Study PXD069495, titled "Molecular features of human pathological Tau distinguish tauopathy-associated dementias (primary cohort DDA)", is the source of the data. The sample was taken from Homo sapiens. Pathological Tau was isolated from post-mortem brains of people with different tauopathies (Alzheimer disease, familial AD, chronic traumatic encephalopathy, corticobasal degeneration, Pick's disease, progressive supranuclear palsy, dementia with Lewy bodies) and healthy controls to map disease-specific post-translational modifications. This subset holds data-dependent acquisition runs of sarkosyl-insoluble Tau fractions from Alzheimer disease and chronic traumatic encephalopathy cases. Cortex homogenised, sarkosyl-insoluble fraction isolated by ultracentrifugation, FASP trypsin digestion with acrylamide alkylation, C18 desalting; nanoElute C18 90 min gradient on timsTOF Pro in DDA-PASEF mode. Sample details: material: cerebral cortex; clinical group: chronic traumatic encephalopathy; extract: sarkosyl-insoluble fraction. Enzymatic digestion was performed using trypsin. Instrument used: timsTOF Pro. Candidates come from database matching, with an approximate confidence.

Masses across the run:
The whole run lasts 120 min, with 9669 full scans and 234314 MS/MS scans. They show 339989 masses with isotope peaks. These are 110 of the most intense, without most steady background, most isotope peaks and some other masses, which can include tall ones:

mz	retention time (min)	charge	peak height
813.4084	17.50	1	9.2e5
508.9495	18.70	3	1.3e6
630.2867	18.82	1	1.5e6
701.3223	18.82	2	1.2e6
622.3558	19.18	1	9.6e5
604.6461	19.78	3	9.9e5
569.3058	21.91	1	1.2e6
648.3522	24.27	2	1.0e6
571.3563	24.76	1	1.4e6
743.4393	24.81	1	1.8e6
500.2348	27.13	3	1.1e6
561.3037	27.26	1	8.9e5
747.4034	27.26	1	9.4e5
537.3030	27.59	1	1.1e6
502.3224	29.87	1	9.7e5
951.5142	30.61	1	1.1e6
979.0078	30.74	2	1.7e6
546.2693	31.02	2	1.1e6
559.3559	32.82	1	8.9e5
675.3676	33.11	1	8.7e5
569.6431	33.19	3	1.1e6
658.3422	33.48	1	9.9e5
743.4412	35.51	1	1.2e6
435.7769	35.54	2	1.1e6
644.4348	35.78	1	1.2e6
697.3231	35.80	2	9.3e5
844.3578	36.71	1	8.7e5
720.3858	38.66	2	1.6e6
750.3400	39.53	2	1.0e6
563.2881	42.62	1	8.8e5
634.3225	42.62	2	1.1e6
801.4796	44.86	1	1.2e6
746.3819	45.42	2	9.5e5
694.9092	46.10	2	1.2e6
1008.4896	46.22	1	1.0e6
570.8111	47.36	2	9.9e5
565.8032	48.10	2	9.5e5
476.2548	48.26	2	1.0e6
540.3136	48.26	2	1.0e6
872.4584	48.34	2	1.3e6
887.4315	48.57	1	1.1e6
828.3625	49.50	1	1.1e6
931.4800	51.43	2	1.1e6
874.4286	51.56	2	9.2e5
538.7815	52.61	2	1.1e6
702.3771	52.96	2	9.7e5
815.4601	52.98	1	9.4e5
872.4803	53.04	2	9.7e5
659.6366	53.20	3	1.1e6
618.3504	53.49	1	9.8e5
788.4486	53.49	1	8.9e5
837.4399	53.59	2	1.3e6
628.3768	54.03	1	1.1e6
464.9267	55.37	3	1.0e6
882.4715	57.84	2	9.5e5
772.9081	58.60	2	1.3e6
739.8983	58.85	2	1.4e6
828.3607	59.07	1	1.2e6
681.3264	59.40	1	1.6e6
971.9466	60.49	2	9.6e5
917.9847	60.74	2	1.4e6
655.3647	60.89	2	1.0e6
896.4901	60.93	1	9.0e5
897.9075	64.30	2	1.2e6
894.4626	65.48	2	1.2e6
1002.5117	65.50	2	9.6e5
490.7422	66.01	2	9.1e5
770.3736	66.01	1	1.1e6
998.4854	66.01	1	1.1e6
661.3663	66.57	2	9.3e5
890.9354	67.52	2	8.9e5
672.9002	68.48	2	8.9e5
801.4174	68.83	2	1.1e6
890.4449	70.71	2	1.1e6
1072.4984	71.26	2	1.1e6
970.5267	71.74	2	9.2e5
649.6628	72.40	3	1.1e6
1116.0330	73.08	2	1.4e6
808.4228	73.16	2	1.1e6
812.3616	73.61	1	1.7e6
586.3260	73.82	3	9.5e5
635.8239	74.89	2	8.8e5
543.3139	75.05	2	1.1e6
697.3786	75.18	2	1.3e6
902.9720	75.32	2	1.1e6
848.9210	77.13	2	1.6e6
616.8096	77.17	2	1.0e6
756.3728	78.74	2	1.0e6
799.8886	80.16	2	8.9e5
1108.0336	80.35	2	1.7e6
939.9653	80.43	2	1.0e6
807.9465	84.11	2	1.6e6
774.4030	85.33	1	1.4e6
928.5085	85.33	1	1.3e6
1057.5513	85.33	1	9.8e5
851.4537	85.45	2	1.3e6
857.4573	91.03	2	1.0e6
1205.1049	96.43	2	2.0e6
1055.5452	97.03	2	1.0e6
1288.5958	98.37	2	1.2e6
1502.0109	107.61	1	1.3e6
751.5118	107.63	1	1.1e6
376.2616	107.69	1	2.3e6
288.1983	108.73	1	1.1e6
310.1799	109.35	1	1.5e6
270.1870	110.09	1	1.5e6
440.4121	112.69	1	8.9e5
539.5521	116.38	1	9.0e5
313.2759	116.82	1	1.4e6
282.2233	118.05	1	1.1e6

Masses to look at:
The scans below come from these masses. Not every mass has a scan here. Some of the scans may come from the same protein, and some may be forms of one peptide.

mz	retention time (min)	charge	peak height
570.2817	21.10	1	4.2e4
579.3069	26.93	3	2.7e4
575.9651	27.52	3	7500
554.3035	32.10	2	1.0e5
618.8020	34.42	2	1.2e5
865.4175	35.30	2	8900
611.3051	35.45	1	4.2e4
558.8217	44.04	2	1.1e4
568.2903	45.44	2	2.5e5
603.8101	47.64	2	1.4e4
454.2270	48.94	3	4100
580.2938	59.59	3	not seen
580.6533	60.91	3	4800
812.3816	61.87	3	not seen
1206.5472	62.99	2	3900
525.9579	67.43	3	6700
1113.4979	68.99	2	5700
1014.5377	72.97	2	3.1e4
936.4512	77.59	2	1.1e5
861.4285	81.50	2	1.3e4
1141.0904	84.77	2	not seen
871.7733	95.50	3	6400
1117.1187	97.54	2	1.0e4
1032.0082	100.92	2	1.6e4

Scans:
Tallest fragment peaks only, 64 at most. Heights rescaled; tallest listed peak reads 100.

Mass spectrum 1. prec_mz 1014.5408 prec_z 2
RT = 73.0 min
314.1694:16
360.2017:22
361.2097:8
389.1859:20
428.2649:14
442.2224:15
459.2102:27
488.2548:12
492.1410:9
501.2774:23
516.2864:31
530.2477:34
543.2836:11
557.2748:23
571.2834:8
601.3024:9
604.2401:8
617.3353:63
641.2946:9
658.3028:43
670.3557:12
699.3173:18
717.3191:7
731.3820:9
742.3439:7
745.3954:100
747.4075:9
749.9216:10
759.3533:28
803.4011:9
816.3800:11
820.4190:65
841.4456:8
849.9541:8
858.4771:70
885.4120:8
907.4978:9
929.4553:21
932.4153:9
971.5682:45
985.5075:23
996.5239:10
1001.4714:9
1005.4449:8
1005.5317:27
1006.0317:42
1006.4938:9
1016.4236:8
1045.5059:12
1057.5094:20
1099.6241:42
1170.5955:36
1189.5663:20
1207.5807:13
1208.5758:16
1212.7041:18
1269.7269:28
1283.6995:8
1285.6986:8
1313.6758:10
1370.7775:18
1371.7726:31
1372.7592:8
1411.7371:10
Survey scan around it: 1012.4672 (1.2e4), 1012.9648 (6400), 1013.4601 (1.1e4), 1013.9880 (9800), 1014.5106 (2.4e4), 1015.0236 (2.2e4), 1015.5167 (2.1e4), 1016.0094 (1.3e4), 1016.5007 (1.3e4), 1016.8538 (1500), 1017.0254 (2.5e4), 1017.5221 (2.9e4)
Call: SELEAQTGLQILQTGVGQR
Posterior probability: 0.99
Annotated peaks:
* 314.17 = int. LEA
* 360.20 = y3
* 459.21 = b4
* 516.29 = y5
* 530.25 = b5
* 617.34 = y6
* 658.30 = b6
* 745.40 = y7
* 749.92 = y14(2+)
* 759.35 = b7
* 816.38 = b8
* 841.45 = y8-17
* 849.95 = y16(2+)
* 858.48 = y8
* 929.46 = b9
* 971.57 = y9
* 1005.53 = prec-18(2+)
* 1006.03 = prec-17(2+)
* 1057.51 = b10
* 1099.62 = y10
* 1170.60 = b11
* 1212.70 = y11
* 1269.73 = y12
* 1283.70 = b12
* 1370.78 = y13
* 1411.74 = b13
Probable co-eluting peptide: AC[Propionamide]ADATLSQITNNIDPVGR, 2+, precursor 1015.50. Ions: y4 428.26, b6 604.24, b7 717.32, b9 932.42, y9 985.51, y12 1313.68

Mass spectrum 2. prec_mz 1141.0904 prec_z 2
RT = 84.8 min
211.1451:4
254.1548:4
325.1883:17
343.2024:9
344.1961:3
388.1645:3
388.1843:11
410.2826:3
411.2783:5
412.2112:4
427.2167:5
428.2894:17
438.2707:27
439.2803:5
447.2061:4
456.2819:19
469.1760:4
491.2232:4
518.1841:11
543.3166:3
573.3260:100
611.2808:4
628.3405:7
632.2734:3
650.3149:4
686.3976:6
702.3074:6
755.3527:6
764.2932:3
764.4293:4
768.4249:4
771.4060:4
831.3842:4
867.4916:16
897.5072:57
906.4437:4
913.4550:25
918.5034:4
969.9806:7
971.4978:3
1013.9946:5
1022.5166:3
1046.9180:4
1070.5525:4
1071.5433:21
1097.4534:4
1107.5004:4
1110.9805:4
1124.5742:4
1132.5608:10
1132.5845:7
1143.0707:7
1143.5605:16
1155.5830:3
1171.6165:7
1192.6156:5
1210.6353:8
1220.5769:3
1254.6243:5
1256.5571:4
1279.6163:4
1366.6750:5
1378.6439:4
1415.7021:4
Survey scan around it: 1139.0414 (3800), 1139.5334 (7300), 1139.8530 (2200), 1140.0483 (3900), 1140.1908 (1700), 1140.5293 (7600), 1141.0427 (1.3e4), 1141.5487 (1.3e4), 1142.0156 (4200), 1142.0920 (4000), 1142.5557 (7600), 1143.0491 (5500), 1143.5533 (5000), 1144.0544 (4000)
Call: AALSLPTNVEDVC[Propionamide]PNIPSLEK
Posterior probability: 0.90
Annotated peaks:
* 211.15 = int. LP
* 325.19 = b4-18
* 343.20 = b4
* 427.22 = int. PSLE
* 428.29 = a5
* 438.27 = b5-18
* 456.28 = b5
* 573.33 = y5
* 686.40 = y6
* 768.42 = b8
* 867.49 = b9
* 897.51 = y8
* 913.46 = y16(2+)
* 969.98 = y17(2+)
* 1071.54 = y9
* 1132.58 = prec-17(2+)
* 1192.62 = b12-18
* 1210.64 = b12
* 1366.68 = b13-18

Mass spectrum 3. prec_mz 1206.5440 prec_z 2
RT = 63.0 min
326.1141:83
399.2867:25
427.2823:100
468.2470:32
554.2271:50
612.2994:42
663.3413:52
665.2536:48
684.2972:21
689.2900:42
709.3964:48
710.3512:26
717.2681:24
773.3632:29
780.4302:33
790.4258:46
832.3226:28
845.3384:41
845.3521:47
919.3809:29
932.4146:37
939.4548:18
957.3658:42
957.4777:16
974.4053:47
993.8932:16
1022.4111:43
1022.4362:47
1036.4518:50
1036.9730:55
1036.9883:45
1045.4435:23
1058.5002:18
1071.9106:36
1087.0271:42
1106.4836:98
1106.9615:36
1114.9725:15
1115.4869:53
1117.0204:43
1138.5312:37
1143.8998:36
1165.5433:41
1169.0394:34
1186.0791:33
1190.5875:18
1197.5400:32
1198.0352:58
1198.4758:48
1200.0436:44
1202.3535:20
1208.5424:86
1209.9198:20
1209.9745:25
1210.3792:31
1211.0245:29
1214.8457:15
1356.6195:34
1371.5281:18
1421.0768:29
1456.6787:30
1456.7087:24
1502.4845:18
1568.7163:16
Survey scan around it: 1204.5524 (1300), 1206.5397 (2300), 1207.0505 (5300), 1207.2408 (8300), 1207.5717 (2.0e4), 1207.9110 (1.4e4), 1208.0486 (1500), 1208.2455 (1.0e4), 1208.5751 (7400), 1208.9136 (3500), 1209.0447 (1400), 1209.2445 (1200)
Call: LAALGPEGAHGDTTFEYQDLC[Trioxidation]R
Posterior probability: 0.35
Annotated peaks:
* 326.11 = y2
* 554.23 = y4
* 665.25 = y5-17
* 709.40 = b8
* 780.43 = b9
* 845.35 = y6
* 957.37 = y7-17
* 974.41 = y7
* 1022.41 = y18(2+)
* 1190.59 = b13
* 1197.54 = prec-18(2+)
* 1198.04 = prec-17(2+)

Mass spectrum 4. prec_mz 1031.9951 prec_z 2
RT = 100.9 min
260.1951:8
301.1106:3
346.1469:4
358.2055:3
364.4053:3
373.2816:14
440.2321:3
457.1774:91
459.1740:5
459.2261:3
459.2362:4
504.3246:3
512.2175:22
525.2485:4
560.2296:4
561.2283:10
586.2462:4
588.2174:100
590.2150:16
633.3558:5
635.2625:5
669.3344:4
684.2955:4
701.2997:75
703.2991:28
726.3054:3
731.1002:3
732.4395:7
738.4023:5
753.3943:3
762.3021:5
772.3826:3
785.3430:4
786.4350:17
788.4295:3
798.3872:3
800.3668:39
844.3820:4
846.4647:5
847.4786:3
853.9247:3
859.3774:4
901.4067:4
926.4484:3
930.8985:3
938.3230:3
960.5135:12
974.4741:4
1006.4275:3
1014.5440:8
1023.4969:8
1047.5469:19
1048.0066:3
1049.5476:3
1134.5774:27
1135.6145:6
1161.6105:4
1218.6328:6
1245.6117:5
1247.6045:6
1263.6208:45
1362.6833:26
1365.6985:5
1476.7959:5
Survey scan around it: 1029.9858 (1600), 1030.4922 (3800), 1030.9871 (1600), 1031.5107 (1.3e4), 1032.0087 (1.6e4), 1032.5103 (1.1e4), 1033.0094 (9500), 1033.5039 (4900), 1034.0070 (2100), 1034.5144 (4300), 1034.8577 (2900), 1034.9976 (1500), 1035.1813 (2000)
Call: [Gln->pyro-Glu]-QMVDMLVESSNNVEMILK
Posterior probability: 0.99
Annotated peaks:
* 260.20 = y2
* 373.28 = y3
* 457.18 = b4
* 459.23 = int. VDML
* 504.32 = y4
* 588.22 = b5
* 633.36 = y5
* 701.30 = b6
* 732.44 = y6
* 738.40 = y13(2+)
* 800.37 = b7
* 846.46 = y7
* 960.51 = y8
* 1023.50 = prec-17(2+)
* 1047.55 = y9
* 1134.58 = y10
* 1245.61 = y11-18
* 1263.62 = y11
* 1362.68 = y12

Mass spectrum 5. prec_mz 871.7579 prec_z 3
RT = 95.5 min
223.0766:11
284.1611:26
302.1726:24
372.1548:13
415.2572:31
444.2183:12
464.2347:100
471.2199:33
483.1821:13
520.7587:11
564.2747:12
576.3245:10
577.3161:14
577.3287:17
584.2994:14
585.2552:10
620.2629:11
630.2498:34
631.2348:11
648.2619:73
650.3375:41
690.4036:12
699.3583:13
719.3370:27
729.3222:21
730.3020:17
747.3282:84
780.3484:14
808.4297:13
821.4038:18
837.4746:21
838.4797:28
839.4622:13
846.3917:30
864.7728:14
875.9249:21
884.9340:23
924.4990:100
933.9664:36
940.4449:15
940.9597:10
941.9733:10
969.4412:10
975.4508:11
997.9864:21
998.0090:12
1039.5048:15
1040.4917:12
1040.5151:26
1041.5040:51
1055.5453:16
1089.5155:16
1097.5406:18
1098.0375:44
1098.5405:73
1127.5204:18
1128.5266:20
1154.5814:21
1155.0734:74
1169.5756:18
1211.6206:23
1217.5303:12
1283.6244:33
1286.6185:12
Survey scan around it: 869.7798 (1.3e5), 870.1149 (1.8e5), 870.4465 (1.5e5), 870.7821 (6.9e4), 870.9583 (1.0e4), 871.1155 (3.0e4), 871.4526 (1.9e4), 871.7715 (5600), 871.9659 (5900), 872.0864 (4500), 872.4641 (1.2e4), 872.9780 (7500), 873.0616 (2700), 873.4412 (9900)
Call: EEQNFVVQNEINNMSFLITDTK
Posterior probability: 0.99
Annotated peaks:
* 464.23 = y4
* 471.22 = int. VQNE
* 483.18 = b4-18
* 577.32 = y5
* 620.26 = a5
* 630.25 = b5-18
* 631.23 = b5-17
* 648.26 = b5
* 690.40 = y6
* 719.34 = a6
* 729.32 = b6-18
* 730.30 = b6-17
* 747.33 = b6
* 837.47 = y7
* 846.39 = b7
* 875.92 = y15-17(2+)
* 924.50 = y8
* 933.97 = y16(2+)
* 1055.55 = y9
* 1169.58 = y10
* 1217.53 = b10
* 1283.62 = y11

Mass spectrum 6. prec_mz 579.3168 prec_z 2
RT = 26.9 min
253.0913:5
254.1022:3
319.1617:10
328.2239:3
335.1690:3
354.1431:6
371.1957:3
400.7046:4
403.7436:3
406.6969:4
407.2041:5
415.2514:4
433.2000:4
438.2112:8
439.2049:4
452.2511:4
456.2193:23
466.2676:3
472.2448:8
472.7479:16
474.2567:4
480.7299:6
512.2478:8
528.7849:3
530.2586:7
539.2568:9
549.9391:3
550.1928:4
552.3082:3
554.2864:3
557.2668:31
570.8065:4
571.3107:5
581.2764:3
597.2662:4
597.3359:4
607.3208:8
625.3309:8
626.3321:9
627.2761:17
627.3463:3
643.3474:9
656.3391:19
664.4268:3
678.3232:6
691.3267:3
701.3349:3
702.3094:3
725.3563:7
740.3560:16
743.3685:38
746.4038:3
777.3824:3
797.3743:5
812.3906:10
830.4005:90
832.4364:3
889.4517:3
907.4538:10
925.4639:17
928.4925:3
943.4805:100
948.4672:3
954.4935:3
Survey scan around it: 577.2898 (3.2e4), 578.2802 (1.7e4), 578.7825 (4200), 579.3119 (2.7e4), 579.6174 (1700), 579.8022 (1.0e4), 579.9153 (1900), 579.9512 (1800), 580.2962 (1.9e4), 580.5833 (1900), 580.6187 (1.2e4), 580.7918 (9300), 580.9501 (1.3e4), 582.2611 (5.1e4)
Call: TILSSVTHN[Deamidated]GK
Posterior probability: 0.98
Annotated peaks:
* 253.09 = int. HN[Deamidated]
* 319.16 = y3
* 328.22 = b3
* 354.14 = int. THN[Deamidated]
* 406.70 = y8-18(2+)
* 415.25 = b4
* 438.21 = y4-18
* 456.22 = y4
* 472.24 = y9(2+)
* 528.78 = y10(2+)
* 539.26 = y5-18
* 557.27 = y5
* 570.81 = prec-17(2+)
* 571.31 = prec-17(2+) isotope
* 656.34 = y6
* 725.36 = y7-18
* 743.37 = y7
* 812.39 = y8-18
* 830.40 = y8
* 925.46 = y9-18
* 943.48 = y9
* 954.49 = b9

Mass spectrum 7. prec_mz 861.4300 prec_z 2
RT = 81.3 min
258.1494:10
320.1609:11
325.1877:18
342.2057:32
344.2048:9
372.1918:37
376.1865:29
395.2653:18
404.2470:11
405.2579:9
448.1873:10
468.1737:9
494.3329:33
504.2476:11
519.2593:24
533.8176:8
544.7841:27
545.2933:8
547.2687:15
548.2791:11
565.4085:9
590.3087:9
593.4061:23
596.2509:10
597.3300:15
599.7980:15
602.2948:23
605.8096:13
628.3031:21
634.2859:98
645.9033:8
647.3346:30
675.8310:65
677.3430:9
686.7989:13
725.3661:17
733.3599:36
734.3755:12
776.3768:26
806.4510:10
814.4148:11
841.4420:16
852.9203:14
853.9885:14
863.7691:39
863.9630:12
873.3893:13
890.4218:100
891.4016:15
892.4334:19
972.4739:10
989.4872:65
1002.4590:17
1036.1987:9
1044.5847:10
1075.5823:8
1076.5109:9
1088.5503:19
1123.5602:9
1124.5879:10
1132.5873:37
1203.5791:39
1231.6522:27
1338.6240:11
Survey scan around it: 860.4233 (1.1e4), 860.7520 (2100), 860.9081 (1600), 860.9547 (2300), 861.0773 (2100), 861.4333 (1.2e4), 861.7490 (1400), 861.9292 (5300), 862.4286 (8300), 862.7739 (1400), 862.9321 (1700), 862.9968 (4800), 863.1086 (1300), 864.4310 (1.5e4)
Call: [Gln->pyro-Glu]-QFIFDVVNEGGEKEK
Posterior probability: 0.99
Annotated peaks:
* 258.15 = y2-18
* 372.19 = b3
* 376.19 = int. IFD
* 404.25 = y3
* 519.26 = b4
* 544.78 = y10(2+)
* 590.31 = y5
* 602.29 = y11(2+)
* 634.29 = b5
* 647.33 = y6
* 675.83 = y12(2+)
* 733.36 = b6
* 776.38 = y7
* 814.41 = b7-18
* 852.92 = prec-17(2+)
* 873.39 = y8-17
* 890.42 = y8
* 972.47 = y9-17
* 989.49 = y9
* 1088.55 = y10
* 1203.58 = y11

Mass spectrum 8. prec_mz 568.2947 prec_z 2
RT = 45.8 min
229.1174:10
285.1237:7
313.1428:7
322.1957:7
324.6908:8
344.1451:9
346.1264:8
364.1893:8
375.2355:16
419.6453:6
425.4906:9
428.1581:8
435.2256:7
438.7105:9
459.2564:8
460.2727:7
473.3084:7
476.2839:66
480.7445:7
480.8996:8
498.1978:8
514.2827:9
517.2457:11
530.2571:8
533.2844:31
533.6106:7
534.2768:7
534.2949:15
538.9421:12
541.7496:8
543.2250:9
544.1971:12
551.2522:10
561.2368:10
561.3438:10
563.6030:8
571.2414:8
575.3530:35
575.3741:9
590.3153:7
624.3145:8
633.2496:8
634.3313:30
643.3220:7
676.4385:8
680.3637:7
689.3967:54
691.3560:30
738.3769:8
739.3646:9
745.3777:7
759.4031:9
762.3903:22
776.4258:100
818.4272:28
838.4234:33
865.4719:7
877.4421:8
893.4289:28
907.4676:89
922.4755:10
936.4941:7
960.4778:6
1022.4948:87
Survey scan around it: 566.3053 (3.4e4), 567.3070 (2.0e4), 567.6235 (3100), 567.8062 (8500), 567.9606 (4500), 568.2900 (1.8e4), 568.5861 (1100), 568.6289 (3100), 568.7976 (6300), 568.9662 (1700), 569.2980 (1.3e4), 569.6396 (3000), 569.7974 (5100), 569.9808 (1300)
Call: IDMSNVTLSR
Posterior probability: 0.99
Annotated peaks:
* 229.12 = b2
* 375.24 = y3
* 459.26 = y4-17
* 476.28 = y4
* 543.23 = b5-18
* 561.24 = b5
* 575.35 = y5
* 689.40 = y6
* 759.40 = y7-17
* 776.43 = y7
* 907.47 = y8
* 1022.49 = y9

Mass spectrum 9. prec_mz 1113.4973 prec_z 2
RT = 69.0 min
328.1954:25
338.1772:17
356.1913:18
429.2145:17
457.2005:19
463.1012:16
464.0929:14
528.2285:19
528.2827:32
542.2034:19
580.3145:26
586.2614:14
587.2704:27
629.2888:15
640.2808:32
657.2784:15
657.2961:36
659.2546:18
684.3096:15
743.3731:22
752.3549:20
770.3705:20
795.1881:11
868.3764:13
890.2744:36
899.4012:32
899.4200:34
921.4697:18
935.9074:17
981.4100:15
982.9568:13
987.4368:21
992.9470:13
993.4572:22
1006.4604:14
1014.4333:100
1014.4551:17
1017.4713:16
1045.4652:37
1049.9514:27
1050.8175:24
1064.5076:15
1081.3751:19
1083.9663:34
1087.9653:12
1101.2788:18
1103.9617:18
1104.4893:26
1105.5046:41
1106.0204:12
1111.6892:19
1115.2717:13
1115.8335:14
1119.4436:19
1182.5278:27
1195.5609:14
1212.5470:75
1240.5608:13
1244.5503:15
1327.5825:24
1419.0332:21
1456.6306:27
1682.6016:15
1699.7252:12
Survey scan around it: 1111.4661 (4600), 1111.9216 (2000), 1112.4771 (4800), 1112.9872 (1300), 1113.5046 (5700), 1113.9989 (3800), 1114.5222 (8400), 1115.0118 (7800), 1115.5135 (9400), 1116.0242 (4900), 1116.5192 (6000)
Call: AGGGIGDEIEDPAGDEYEIYR
Posterior probability: 0.90
Other candidates: AGGGIGDEIEDPAGDEYELYR (prob. 0.10)
Annotated peaks for the first candidate:
* 328.20 = a5
* 338.18 = y2
* 356.19 = b5
* 580.31 = y4
* 629.29 = a8
* 657.28 = b8
* 743.37 = y5
* 752.35 = b9-18
* 770.37 = b9
* 899.40 = b10
* 935.91 = y16(2+)
* 987.44 = y7
* 1014.43 = b11
* 1104.49 = prec-18(2+)
* 1182.53 = b13
* 1212.55 = y10
* 1327.58 = y11
* 1456.63 = y12

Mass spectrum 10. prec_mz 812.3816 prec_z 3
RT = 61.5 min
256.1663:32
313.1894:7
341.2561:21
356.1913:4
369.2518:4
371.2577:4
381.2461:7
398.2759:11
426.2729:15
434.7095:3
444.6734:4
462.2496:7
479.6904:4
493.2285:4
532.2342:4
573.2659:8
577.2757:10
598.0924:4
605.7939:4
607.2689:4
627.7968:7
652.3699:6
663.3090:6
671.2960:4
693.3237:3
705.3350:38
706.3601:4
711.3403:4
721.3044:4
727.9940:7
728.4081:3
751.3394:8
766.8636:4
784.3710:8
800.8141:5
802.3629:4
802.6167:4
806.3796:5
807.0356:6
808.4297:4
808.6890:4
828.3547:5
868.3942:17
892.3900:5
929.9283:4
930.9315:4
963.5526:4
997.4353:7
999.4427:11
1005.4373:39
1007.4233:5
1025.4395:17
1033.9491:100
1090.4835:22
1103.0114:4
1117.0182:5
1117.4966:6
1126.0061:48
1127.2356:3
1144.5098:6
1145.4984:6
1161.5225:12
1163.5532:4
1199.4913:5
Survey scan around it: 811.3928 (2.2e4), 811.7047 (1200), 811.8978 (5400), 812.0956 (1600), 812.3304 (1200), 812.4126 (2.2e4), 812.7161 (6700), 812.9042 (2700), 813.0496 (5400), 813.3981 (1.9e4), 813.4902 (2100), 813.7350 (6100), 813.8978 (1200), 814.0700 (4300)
Call: LAALGPEGAHGDTTFEYQDLC[Propionamide]R
Posterior probability: 0.99
Annotated peaks:
* 256.17 = b3
* 313.19 = int. AALG
* 341.26 = a4
* 369.25 = b4
* 398.28 = a5
* 426.27 = b5
* 434.71 = y6(2+)
* 462.25 = y3
* 577.28 = y4
* 652.37 = b7
* 705.34 = y5
* 784.37 = b16(2+)
* 806.38 = prec-18(3+)
* 828.35 = y13(2+)
* 868.39 = y6
* 892.39 = y15(2+)
* 929.93 = b18(2+)
* 997.44 = y7
* 1005.44 = y17(2+)
* 1025.44 = y18-17(2+)
* 1033.95 = y18(2+)
* 1090.48 = y19(2+)
* 1117.02 = y20-18(2+)
* 1117.50 = y20-17(2+)
* 1126.01 = y20(2+)
* 1144.51 = y8
* 1161.52 = y21(2+)

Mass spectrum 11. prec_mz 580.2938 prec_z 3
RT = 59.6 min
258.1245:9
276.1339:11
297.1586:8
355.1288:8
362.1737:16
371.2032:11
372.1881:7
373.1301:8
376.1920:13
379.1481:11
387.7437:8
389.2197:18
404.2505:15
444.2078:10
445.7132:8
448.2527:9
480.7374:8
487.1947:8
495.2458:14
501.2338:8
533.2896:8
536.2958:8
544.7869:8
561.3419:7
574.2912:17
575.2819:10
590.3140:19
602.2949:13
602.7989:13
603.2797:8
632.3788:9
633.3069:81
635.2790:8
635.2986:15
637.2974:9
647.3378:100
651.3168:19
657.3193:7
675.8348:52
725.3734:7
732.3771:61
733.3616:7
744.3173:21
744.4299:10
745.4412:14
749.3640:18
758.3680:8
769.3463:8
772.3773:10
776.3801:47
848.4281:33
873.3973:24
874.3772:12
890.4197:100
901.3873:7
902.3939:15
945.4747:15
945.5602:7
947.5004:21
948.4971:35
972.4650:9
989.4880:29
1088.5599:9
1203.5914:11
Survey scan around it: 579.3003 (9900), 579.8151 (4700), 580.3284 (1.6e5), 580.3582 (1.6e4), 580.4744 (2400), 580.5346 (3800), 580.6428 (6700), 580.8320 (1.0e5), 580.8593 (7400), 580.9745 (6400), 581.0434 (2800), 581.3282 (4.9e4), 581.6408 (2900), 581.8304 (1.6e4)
Compared with scan 7, this peptide measures about 17.01 Da heavier. Shared peaks include scan 7's y7, y8, y9, y10, y10(2+), y11, y11(2+) and y12(2+).
Call: QFIFDVVNEGGEKEK
Posterior probability: 0.99
Annotated peaks:
* 258.12 = b2-18
* 276.13 = b2
* 362.17 = int. FDV
* 371.20 = b3-18
* 372.19 = b3-17
* 389.22 = b3
* 404.25 = y3
* 444.21 = int. GEKE
* 445.71 = y8(2+)
* 495.25 = y9(2+)
* 533.29 = y4
* 536.30 = b4
* 544.79 = y10(2+)
* 574.29 = prec-18(3+)
* 590.31 = y5
* 602.29 = y11(2+)
* 602.80 = y11(2+) isotope
* 633.31 = b5-18
* 647.34 = y6
* 651.32 = b5
* 675.83 = y12(2+)
* 732.38 = y13(2+)
* 733.36 = b6-17
* 758.37 = y7-18
* 776.38 = y7
* 873.40 = y8-17
* 890.42 = y8
* 945.47 = b8-18
* 972.47 = y9-17
* 989.49 = y9
* 1088.56 = y10
* 1203.59 = y11

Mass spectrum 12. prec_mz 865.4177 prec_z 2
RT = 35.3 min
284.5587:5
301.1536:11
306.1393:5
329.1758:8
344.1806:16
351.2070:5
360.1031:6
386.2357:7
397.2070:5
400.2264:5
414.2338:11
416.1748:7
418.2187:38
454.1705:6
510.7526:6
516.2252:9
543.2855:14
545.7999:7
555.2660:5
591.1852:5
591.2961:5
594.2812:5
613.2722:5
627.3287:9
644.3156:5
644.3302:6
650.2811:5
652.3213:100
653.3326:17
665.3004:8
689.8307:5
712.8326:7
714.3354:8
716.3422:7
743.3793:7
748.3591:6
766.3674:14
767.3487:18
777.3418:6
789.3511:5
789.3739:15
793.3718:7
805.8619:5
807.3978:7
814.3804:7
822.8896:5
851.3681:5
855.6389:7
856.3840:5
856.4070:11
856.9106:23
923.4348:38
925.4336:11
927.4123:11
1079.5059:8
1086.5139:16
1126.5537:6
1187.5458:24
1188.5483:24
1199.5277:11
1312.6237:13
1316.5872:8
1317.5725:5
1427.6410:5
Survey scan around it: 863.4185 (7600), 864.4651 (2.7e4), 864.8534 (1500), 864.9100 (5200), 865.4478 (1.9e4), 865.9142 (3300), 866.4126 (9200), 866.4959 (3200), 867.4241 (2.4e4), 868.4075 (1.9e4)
Call: AQTLETYGVDPHPC[Propionamide]K
Posterior probability: 0.99
Annotated peaks:
* 301.15 = b3
* 344.18 = int. TLE
* 397.21 = b4-17
* 414.23 = b4
* 418.22 = y3
* 543.29 = b5
* 555.27 = y4
* 594.28 = y10(2+)
* 644.33 = b6
* 650.28 = y11-17(2+)
* 652.32 = y5
* 767.35 = y6
* 789.37 = b7-18
* 807.40 = b7
* 856.41 = prec-18(2+)
* 856.91 = prec-17(2+)
* 923.43 = y8
* 1086.51 = y9
* 1187.55 = y10
* 1188.55 = y10 isotope
* 1312.62 = b12
* 1316.59 = y11

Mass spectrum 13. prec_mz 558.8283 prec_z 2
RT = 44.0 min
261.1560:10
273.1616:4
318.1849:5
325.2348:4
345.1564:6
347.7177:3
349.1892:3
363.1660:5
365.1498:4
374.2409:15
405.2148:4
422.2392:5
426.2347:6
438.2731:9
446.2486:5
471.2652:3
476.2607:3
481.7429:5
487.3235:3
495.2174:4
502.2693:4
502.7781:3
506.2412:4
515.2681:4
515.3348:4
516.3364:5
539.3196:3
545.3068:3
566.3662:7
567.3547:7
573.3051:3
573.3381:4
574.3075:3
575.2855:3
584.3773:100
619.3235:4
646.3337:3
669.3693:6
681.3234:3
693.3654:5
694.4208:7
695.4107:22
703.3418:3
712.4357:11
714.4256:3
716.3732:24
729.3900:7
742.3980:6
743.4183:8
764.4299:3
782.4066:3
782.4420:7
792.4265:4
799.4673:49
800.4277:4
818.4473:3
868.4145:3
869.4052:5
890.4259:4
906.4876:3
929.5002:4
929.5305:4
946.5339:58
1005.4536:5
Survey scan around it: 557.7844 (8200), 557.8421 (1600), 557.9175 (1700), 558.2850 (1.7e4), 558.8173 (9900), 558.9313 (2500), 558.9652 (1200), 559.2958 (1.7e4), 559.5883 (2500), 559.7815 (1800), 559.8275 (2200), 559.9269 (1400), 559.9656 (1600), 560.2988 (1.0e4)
Call: AVFSQPIINK
Posterior probability: 0.99
Annotated peaks:
* 261.16 = y2
* 318.18 = b3
* 345.16 = int. FSQ-18
* 363.17 = int. FSQ
* 374.24 = y3
* 405.21 = b4
* 426.23 = int. SQPI
* 438.27 = int. PIIN
* 487.32 = y4
* 515.27 = b5-18
* 567.35 = y5-17
* 584.38 = y5
* 695.41 = y6-17
* 712.44 = y6
* 743.42 = b7
* 782.44 = y7-17
* 799.47 = y7
* 929.50 = y8-17
* 946.53 = y8

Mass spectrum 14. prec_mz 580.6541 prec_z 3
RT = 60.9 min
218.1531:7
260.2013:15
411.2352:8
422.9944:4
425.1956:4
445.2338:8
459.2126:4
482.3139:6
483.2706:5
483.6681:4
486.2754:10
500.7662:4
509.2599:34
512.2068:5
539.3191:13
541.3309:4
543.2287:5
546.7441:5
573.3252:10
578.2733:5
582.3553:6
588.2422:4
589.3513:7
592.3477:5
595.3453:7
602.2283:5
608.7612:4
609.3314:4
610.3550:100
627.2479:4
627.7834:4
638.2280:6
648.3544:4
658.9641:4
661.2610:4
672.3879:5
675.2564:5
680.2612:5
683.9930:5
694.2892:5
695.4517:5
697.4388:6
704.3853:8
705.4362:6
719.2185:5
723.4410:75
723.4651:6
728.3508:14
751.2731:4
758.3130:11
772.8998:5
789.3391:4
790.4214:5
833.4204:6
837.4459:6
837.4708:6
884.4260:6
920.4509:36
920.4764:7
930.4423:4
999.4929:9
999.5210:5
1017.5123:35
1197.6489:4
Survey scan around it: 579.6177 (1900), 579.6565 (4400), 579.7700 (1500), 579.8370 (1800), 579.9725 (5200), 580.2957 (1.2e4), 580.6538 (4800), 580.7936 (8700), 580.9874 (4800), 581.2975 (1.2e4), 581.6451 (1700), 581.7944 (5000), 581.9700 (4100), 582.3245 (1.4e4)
Call: KPLEAALPSEDLTDLK
Posterior probability: 0.99
Annotated peaks:
* 260.20 = y2
* 459.21 = int. EDLT
* 509.26 = y9(2+)
* 539.32 = b5
* 589.35 = y5
* 592.35 = b6-18
* 595.35 = int. PLEAAL
* 610.36 = b6
* 704.39 = y6
* 705.44 = b7-18
* 723.44 = b7
* 833.42 = y7
* 920.45 = y8
* 999.49 = y9-18
* 1017.51 = y9

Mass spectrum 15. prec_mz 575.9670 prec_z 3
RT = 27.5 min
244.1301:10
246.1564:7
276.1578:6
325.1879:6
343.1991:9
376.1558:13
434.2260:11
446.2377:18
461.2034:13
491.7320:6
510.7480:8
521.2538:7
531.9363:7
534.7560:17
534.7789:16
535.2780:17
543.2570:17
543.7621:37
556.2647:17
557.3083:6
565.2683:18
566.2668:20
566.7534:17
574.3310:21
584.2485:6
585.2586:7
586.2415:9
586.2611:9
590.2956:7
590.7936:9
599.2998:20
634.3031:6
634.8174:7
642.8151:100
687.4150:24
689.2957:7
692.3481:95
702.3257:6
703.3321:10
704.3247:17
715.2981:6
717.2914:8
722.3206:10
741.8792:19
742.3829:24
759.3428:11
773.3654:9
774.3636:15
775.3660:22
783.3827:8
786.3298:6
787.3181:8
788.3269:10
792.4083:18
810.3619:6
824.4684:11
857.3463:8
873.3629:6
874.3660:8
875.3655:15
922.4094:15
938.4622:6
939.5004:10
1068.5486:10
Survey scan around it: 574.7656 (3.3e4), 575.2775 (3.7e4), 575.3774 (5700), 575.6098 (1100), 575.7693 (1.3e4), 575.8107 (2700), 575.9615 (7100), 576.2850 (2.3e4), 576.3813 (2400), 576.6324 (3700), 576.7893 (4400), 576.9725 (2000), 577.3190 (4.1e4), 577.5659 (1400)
Call: AATVVSEEDHLKAEAR
Posterior probability: 0.99
Annotated peaks:
* 244.13 = b3
* 246.16 = y2
* 325.19 = b4-18
* 343.20 = b4
* 446.24 = y4
* 534.78 = y9(2+)
* 535.28 = y9(2+) isotope
* 557.31 = y5-17
* 574.33 = y5
* 590.30 = y10-18(2+)
* 590.79 = y10-18(2+) isotope
* 599.30 = y10(2+)
* 634.30 = y11-17(2+)
* 642.82 = y11(2+)
* 687.42 = y6
* 692.35 = y12(2+)
* 741.88 = y13(2+)
* 742.38 = y13(2+) isotope
* 792.41 = y14(2+)
* 824.47 = y7
* 939.50 = y8
* 1068.55 = y9

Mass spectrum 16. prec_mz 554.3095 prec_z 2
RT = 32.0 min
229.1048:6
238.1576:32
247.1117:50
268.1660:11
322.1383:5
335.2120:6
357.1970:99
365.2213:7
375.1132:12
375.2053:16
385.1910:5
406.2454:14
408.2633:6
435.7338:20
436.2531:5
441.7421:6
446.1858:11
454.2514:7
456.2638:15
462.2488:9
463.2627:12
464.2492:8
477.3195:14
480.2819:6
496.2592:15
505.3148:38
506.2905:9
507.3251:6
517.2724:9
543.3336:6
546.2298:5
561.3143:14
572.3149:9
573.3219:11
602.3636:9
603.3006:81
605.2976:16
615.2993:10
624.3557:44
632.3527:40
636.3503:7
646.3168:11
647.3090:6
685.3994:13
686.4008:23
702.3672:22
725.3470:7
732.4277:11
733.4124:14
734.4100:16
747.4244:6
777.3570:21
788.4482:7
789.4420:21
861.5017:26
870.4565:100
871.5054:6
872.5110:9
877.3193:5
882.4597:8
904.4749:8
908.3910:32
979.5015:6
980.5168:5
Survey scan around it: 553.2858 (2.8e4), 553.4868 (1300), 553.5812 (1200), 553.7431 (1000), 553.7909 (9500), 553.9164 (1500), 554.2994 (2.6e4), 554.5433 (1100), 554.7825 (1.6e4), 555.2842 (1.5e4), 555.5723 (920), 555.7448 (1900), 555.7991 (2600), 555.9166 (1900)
Call: VM[Oxidation]KTGLESVK
Posterior probability: 0.45
Annotated peaks:
* 229.10 = b2-18
* 247.11 = b2
* 357.20 = b3-18
* 375.21 = b3
* 462.25 = y4
* 496.26 = y9-17(2+)
* 632.35 = y6
* 733.41 = y7
* 861.50 = y8

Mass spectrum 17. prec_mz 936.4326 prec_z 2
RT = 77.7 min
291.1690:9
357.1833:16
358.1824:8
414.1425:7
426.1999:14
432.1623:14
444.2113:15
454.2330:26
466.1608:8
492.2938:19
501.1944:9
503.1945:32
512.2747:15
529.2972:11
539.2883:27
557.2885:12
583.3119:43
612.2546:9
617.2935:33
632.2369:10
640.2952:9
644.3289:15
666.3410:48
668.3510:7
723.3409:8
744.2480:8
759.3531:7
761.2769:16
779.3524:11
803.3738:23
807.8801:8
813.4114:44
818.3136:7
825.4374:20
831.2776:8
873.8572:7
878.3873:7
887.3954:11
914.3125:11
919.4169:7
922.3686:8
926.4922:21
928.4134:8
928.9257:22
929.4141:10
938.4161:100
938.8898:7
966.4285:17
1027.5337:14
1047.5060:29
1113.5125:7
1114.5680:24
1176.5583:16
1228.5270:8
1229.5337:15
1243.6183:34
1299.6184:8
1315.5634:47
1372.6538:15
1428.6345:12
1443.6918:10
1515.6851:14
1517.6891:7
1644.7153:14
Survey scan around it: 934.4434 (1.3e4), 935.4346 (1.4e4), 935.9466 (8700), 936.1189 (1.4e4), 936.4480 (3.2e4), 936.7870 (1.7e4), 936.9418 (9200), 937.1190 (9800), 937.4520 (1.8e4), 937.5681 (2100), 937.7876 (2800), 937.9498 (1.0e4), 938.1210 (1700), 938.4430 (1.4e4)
Call: VQESISDFYWYYSGK
Posterior probability: 0.99
Annotated peaks:
* 291.17 = y3
* 357.18 = b3
* 426.20 = b4-18
* 444.21 = b4
* 454.23 = y4
* 529.30 = a5
* 539.29 = b5-18
* 557.29 = b5
* 617.29 = y5
* 644.33 = b6
* 759.35 = b7
* 803.37 = y6
* 878.39 = y14-17(2+)
* 966.43 = y7
* 1113.51 = y8
* 1228.53 = y9
* 1315.56 = y10
* 1428.63 = y11
* 1515.69 = y12
* 1644.72 = y13

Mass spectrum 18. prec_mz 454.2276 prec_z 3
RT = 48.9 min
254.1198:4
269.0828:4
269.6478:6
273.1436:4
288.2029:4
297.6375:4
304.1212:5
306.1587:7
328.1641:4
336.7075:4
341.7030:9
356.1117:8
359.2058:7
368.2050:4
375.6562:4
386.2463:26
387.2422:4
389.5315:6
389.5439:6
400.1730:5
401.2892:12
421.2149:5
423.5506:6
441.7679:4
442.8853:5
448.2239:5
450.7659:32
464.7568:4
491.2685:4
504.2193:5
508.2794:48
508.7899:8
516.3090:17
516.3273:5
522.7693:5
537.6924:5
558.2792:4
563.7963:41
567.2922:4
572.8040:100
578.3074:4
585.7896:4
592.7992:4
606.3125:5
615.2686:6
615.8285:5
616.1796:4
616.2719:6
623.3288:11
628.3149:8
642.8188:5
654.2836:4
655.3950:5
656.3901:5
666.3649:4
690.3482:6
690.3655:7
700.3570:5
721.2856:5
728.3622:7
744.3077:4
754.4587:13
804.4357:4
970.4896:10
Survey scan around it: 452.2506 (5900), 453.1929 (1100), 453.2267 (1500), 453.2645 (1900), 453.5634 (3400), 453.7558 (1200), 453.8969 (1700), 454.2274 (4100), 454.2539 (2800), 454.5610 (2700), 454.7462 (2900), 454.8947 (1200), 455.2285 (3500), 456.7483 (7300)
Call: DTEDEVRDIIR
Posterior probability: 0.99
Annotated peaks:
* 288.20 = y2
* 336.71 = y5(2+)
* 386.25 = y6(2+)
* 401.29 = y3
* 441.77 = y7-18(2+)
* 448.22 = prec-18(3+)
* 450.77 = y7(2+)
* 508.28 = y8(2+)
* 516.31 = y4
* 563.80 = y9-18(2+)
* 572.80 = y9(2+)
* 623.33 = y10(2+)
* 655.40 = y5-17
* 754.46 = y6-17

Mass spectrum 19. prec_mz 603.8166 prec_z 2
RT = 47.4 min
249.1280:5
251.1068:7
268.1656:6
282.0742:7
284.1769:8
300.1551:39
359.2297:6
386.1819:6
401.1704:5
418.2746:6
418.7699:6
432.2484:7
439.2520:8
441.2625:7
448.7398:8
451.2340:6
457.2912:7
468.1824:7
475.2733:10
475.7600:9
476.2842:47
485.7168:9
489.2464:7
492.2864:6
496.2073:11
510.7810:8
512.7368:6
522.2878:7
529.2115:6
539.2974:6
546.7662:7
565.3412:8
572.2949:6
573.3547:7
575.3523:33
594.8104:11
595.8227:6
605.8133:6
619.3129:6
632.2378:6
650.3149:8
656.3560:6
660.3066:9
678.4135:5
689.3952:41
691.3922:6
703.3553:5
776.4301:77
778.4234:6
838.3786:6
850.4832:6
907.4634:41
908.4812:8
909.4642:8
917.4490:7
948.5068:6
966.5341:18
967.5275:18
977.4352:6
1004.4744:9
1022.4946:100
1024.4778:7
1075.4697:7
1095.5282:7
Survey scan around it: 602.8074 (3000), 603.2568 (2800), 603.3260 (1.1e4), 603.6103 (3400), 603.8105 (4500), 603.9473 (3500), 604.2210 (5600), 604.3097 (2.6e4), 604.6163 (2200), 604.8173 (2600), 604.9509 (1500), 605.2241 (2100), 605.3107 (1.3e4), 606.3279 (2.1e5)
Against scan 8, the neutral mass is about 71.04 Da heavier. Recurring here: that scan's y4, y5, y6, y7, y8 and y9. Shifted by that mass: scan 8's b2 to 300.16 (b3 here).
Call: AIDMSNVTLSR
Posterior probability: 0.99
Annotated peaks:
* 300.16 = b3
* 476.28 = y4
* 575.35 = y5
* 594.81 = prec-18(2+)
* 689.40 = y6
* 776.43 = y7
* 907.46 = y8
* 1022.49 = y9

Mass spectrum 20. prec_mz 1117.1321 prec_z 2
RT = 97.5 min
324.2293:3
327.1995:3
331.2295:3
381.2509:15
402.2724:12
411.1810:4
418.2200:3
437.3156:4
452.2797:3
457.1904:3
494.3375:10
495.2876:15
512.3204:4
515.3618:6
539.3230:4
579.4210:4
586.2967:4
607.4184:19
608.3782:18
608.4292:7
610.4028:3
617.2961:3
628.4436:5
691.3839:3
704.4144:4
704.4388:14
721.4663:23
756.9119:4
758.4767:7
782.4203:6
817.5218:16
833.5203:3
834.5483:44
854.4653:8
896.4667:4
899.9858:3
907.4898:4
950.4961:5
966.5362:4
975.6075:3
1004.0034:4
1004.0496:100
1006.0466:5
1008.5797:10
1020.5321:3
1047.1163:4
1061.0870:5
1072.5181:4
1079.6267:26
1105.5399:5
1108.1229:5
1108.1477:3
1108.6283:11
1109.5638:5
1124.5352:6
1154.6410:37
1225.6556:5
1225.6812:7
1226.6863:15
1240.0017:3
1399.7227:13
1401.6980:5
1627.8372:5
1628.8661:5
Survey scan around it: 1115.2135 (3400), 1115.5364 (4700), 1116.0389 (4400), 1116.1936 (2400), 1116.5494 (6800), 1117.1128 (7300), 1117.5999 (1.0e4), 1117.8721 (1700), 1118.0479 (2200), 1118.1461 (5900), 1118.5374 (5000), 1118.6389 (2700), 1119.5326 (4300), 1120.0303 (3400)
Call: LLPIGLNIC[Propionamide]APGDQELIALAK
Posterior probability: 0.99
Annotated peaks:
* 324.23 = b3
* 331.23 = y3
* 381.25 = int. LPIG
* 402.27 = y4
* 437.32 = b4
* 494.34 = b5
* 515.36 = y5
* 579.42 = a6
* 607.42 = b6
* 608.38 = int. PIGLNI
* 628.44 = y6
* 704.44 = b7-17
* 721.47 = b7
* 756.91 = y14(2+)
* 817.52 = b8-17
* 834.55 = b8
* 1004.05 = y19(2+)
* 1008.58 = b9
* 1079.63 = b10
* 1108.12 = prec-18(2+)
* 1108.63 = prec-17(2+)
* 1154.64 = y11
* 1225.68 = y12
* 1399.72 = y13

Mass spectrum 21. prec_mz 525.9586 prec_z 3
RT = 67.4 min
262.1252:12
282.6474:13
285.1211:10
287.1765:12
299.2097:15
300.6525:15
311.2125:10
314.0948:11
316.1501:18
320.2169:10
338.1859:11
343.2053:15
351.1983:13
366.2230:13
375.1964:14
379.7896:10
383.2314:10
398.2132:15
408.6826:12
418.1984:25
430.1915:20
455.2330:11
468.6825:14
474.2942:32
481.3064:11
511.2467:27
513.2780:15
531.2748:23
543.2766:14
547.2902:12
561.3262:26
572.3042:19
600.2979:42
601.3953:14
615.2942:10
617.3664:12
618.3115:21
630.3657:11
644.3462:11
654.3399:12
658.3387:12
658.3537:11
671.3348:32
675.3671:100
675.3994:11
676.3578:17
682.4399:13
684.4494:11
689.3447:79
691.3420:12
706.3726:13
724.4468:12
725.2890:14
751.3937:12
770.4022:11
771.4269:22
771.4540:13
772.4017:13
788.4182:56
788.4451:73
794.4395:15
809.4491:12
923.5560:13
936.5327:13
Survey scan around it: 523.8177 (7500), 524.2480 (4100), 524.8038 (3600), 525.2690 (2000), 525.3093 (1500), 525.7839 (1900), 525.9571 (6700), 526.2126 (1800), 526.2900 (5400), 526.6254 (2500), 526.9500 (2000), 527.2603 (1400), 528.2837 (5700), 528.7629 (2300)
Call: KDSSLSAVLNSIDVK
Posterior probability: 0.99
Annotated peaks:
* 300.65 = b6-18(2+)
* 316.15 = int. SID
* 338.19 = y6(2+)
* 418.20 = b4
* 430.19 = int. NSID
* 474.29 = y4
* 531.27 = b5
* 543.28 = b11-17(2+)
* 561.33 = y5
* 600.30 = b6-18
* 618.31 = b6
* 658.34 = y6-17
* 658.35 = y13-17(2+)
* 671.33 = b7-18
* 675.37 = y6
* 689.34 = b7
* 706.37 = b14-18(2+)
* 770.40 = b8-18
* 771.43 = y7-17
* 788.42 = b8
* 788.45 = y7

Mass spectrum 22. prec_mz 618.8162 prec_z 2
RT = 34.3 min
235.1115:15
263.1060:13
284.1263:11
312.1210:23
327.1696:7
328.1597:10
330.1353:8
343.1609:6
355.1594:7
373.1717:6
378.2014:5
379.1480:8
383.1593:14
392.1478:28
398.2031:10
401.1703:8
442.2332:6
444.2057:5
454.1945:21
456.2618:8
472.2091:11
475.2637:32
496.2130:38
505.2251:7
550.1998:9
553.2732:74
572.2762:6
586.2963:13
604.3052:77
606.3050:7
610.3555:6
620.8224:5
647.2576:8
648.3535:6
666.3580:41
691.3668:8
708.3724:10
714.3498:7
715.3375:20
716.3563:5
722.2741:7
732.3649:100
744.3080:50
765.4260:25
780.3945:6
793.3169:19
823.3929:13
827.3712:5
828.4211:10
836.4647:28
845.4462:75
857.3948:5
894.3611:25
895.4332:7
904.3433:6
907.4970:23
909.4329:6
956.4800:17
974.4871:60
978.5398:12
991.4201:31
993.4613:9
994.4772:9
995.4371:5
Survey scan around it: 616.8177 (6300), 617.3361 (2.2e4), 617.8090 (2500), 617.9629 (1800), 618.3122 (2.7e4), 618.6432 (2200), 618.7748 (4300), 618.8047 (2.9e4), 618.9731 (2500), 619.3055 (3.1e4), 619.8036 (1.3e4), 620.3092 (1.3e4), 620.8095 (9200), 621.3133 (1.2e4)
Call: EEAAAVLPQTAH
Posterior probability: 0.99
Annotated peaks:
* 312.12 = b3-18
* 327.17 = int. PQT
* 328.16 = y3
* 330.14 = b3
* 343.16 = int. EAAA
* 373.17 = a4
* 383.16 = b4-18
* 398.20 = int. PQTA
* 401.17 = b4
* 454.19 = b5-18
* 472.21 = b5
* 553.27 = y5
* 648.35 = y6-18
* 666.36 = y6
* 765.43 = y7
* 836.46 = y8
* 907.50 = y9
* 978.54 = y10

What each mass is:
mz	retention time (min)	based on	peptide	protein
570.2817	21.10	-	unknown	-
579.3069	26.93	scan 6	TILSSVTHN[Deamidated]GK	RYR2 (or a close relative)
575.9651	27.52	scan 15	AATVVSEEDHLKAEAR	RYR2
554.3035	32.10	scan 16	VM[Oxidation]KTGLESVK (only a guess)	RYR2, if the peptide is right
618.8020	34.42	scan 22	EEAAAVLPQTAH	PTPRN
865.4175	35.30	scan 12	AQTLETYGVDPHPC[Propionamide]K	FRMD5
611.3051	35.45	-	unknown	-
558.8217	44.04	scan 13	AVFSQPIINK	RYR2
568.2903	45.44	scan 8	IDMSNVTLSR	RYR2
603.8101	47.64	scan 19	AIDMSNVTLSR	RYR2
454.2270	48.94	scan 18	DTEDEVRDIIR	RYR2
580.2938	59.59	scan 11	QFIFDVVNEGGEKEK	RYR2
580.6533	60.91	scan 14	KPLEAALPSEDLTDLK	RYR2
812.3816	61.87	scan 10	LAALGPEGAHGDTTFEYQDLC[Propionamide]R	PTPRN
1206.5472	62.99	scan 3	LAALGPEGAHGDTTFEYQDLC[Trioxidation]R (only a guess)	PTPRN, if the peptide is right
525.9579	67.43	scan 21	KDSSLSAVLNSIDVK	RYR2
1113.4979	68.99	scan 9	AGGGIGDEIEDPAGDEYEIYR	RYR2 (or a close relative)
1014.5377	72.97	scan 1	SELEAQTGLQILQTGVGQR	PTPRN
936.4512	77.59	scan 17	VQESISDFYWYYSGK	RYR2
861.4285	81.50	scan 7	[Gln->pyro-Glu]-QFIFDVVNEGGEKEK	RYR2
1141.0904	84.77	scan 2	AALSLPTNVEDVC[Propionamide]PNIPSLEK	RYR2
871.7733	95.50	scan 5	EEQNFVVQNEINNMSFLITDTK	RYR2
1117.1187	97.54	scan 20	LLPIGLNIC[Propionamide]APGDQELIALAK	RYR2
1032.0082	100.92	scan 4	[Gln->pyro-Glu]-QMVDMLVESSNNVEMILK	RYR2

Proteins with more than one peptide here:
- Scans 1, 10 and 22: 3 peptides of Receptor-type tyrosine-protein phosphatase-like N (PTPRN, Q16849). These scans cover residues 539-569 and 612-633 of its 979 residues. Scan 3 may belong here too.
- Scans 2, 4, 5, 6, 7, 8, 9, 11, 13, 14, 15, 17, 18, 19, 20 and 21: 15 peptides of Ryanodine receptor 2 (RYR2, Q92736). These scans cover residues 2825-2835, 3193-3213, 3300-3309, 3330-3345, 3415-3436, 3473-3493, 3500-3510, 3881-3895, 3998-4015, 4171-4185, 4352-4367, 4690-4704, 4755-4765 and 4823-4843 of its 4967 residues. 2 of the peptides could also come from a close relative. Scan 16 may belong here too.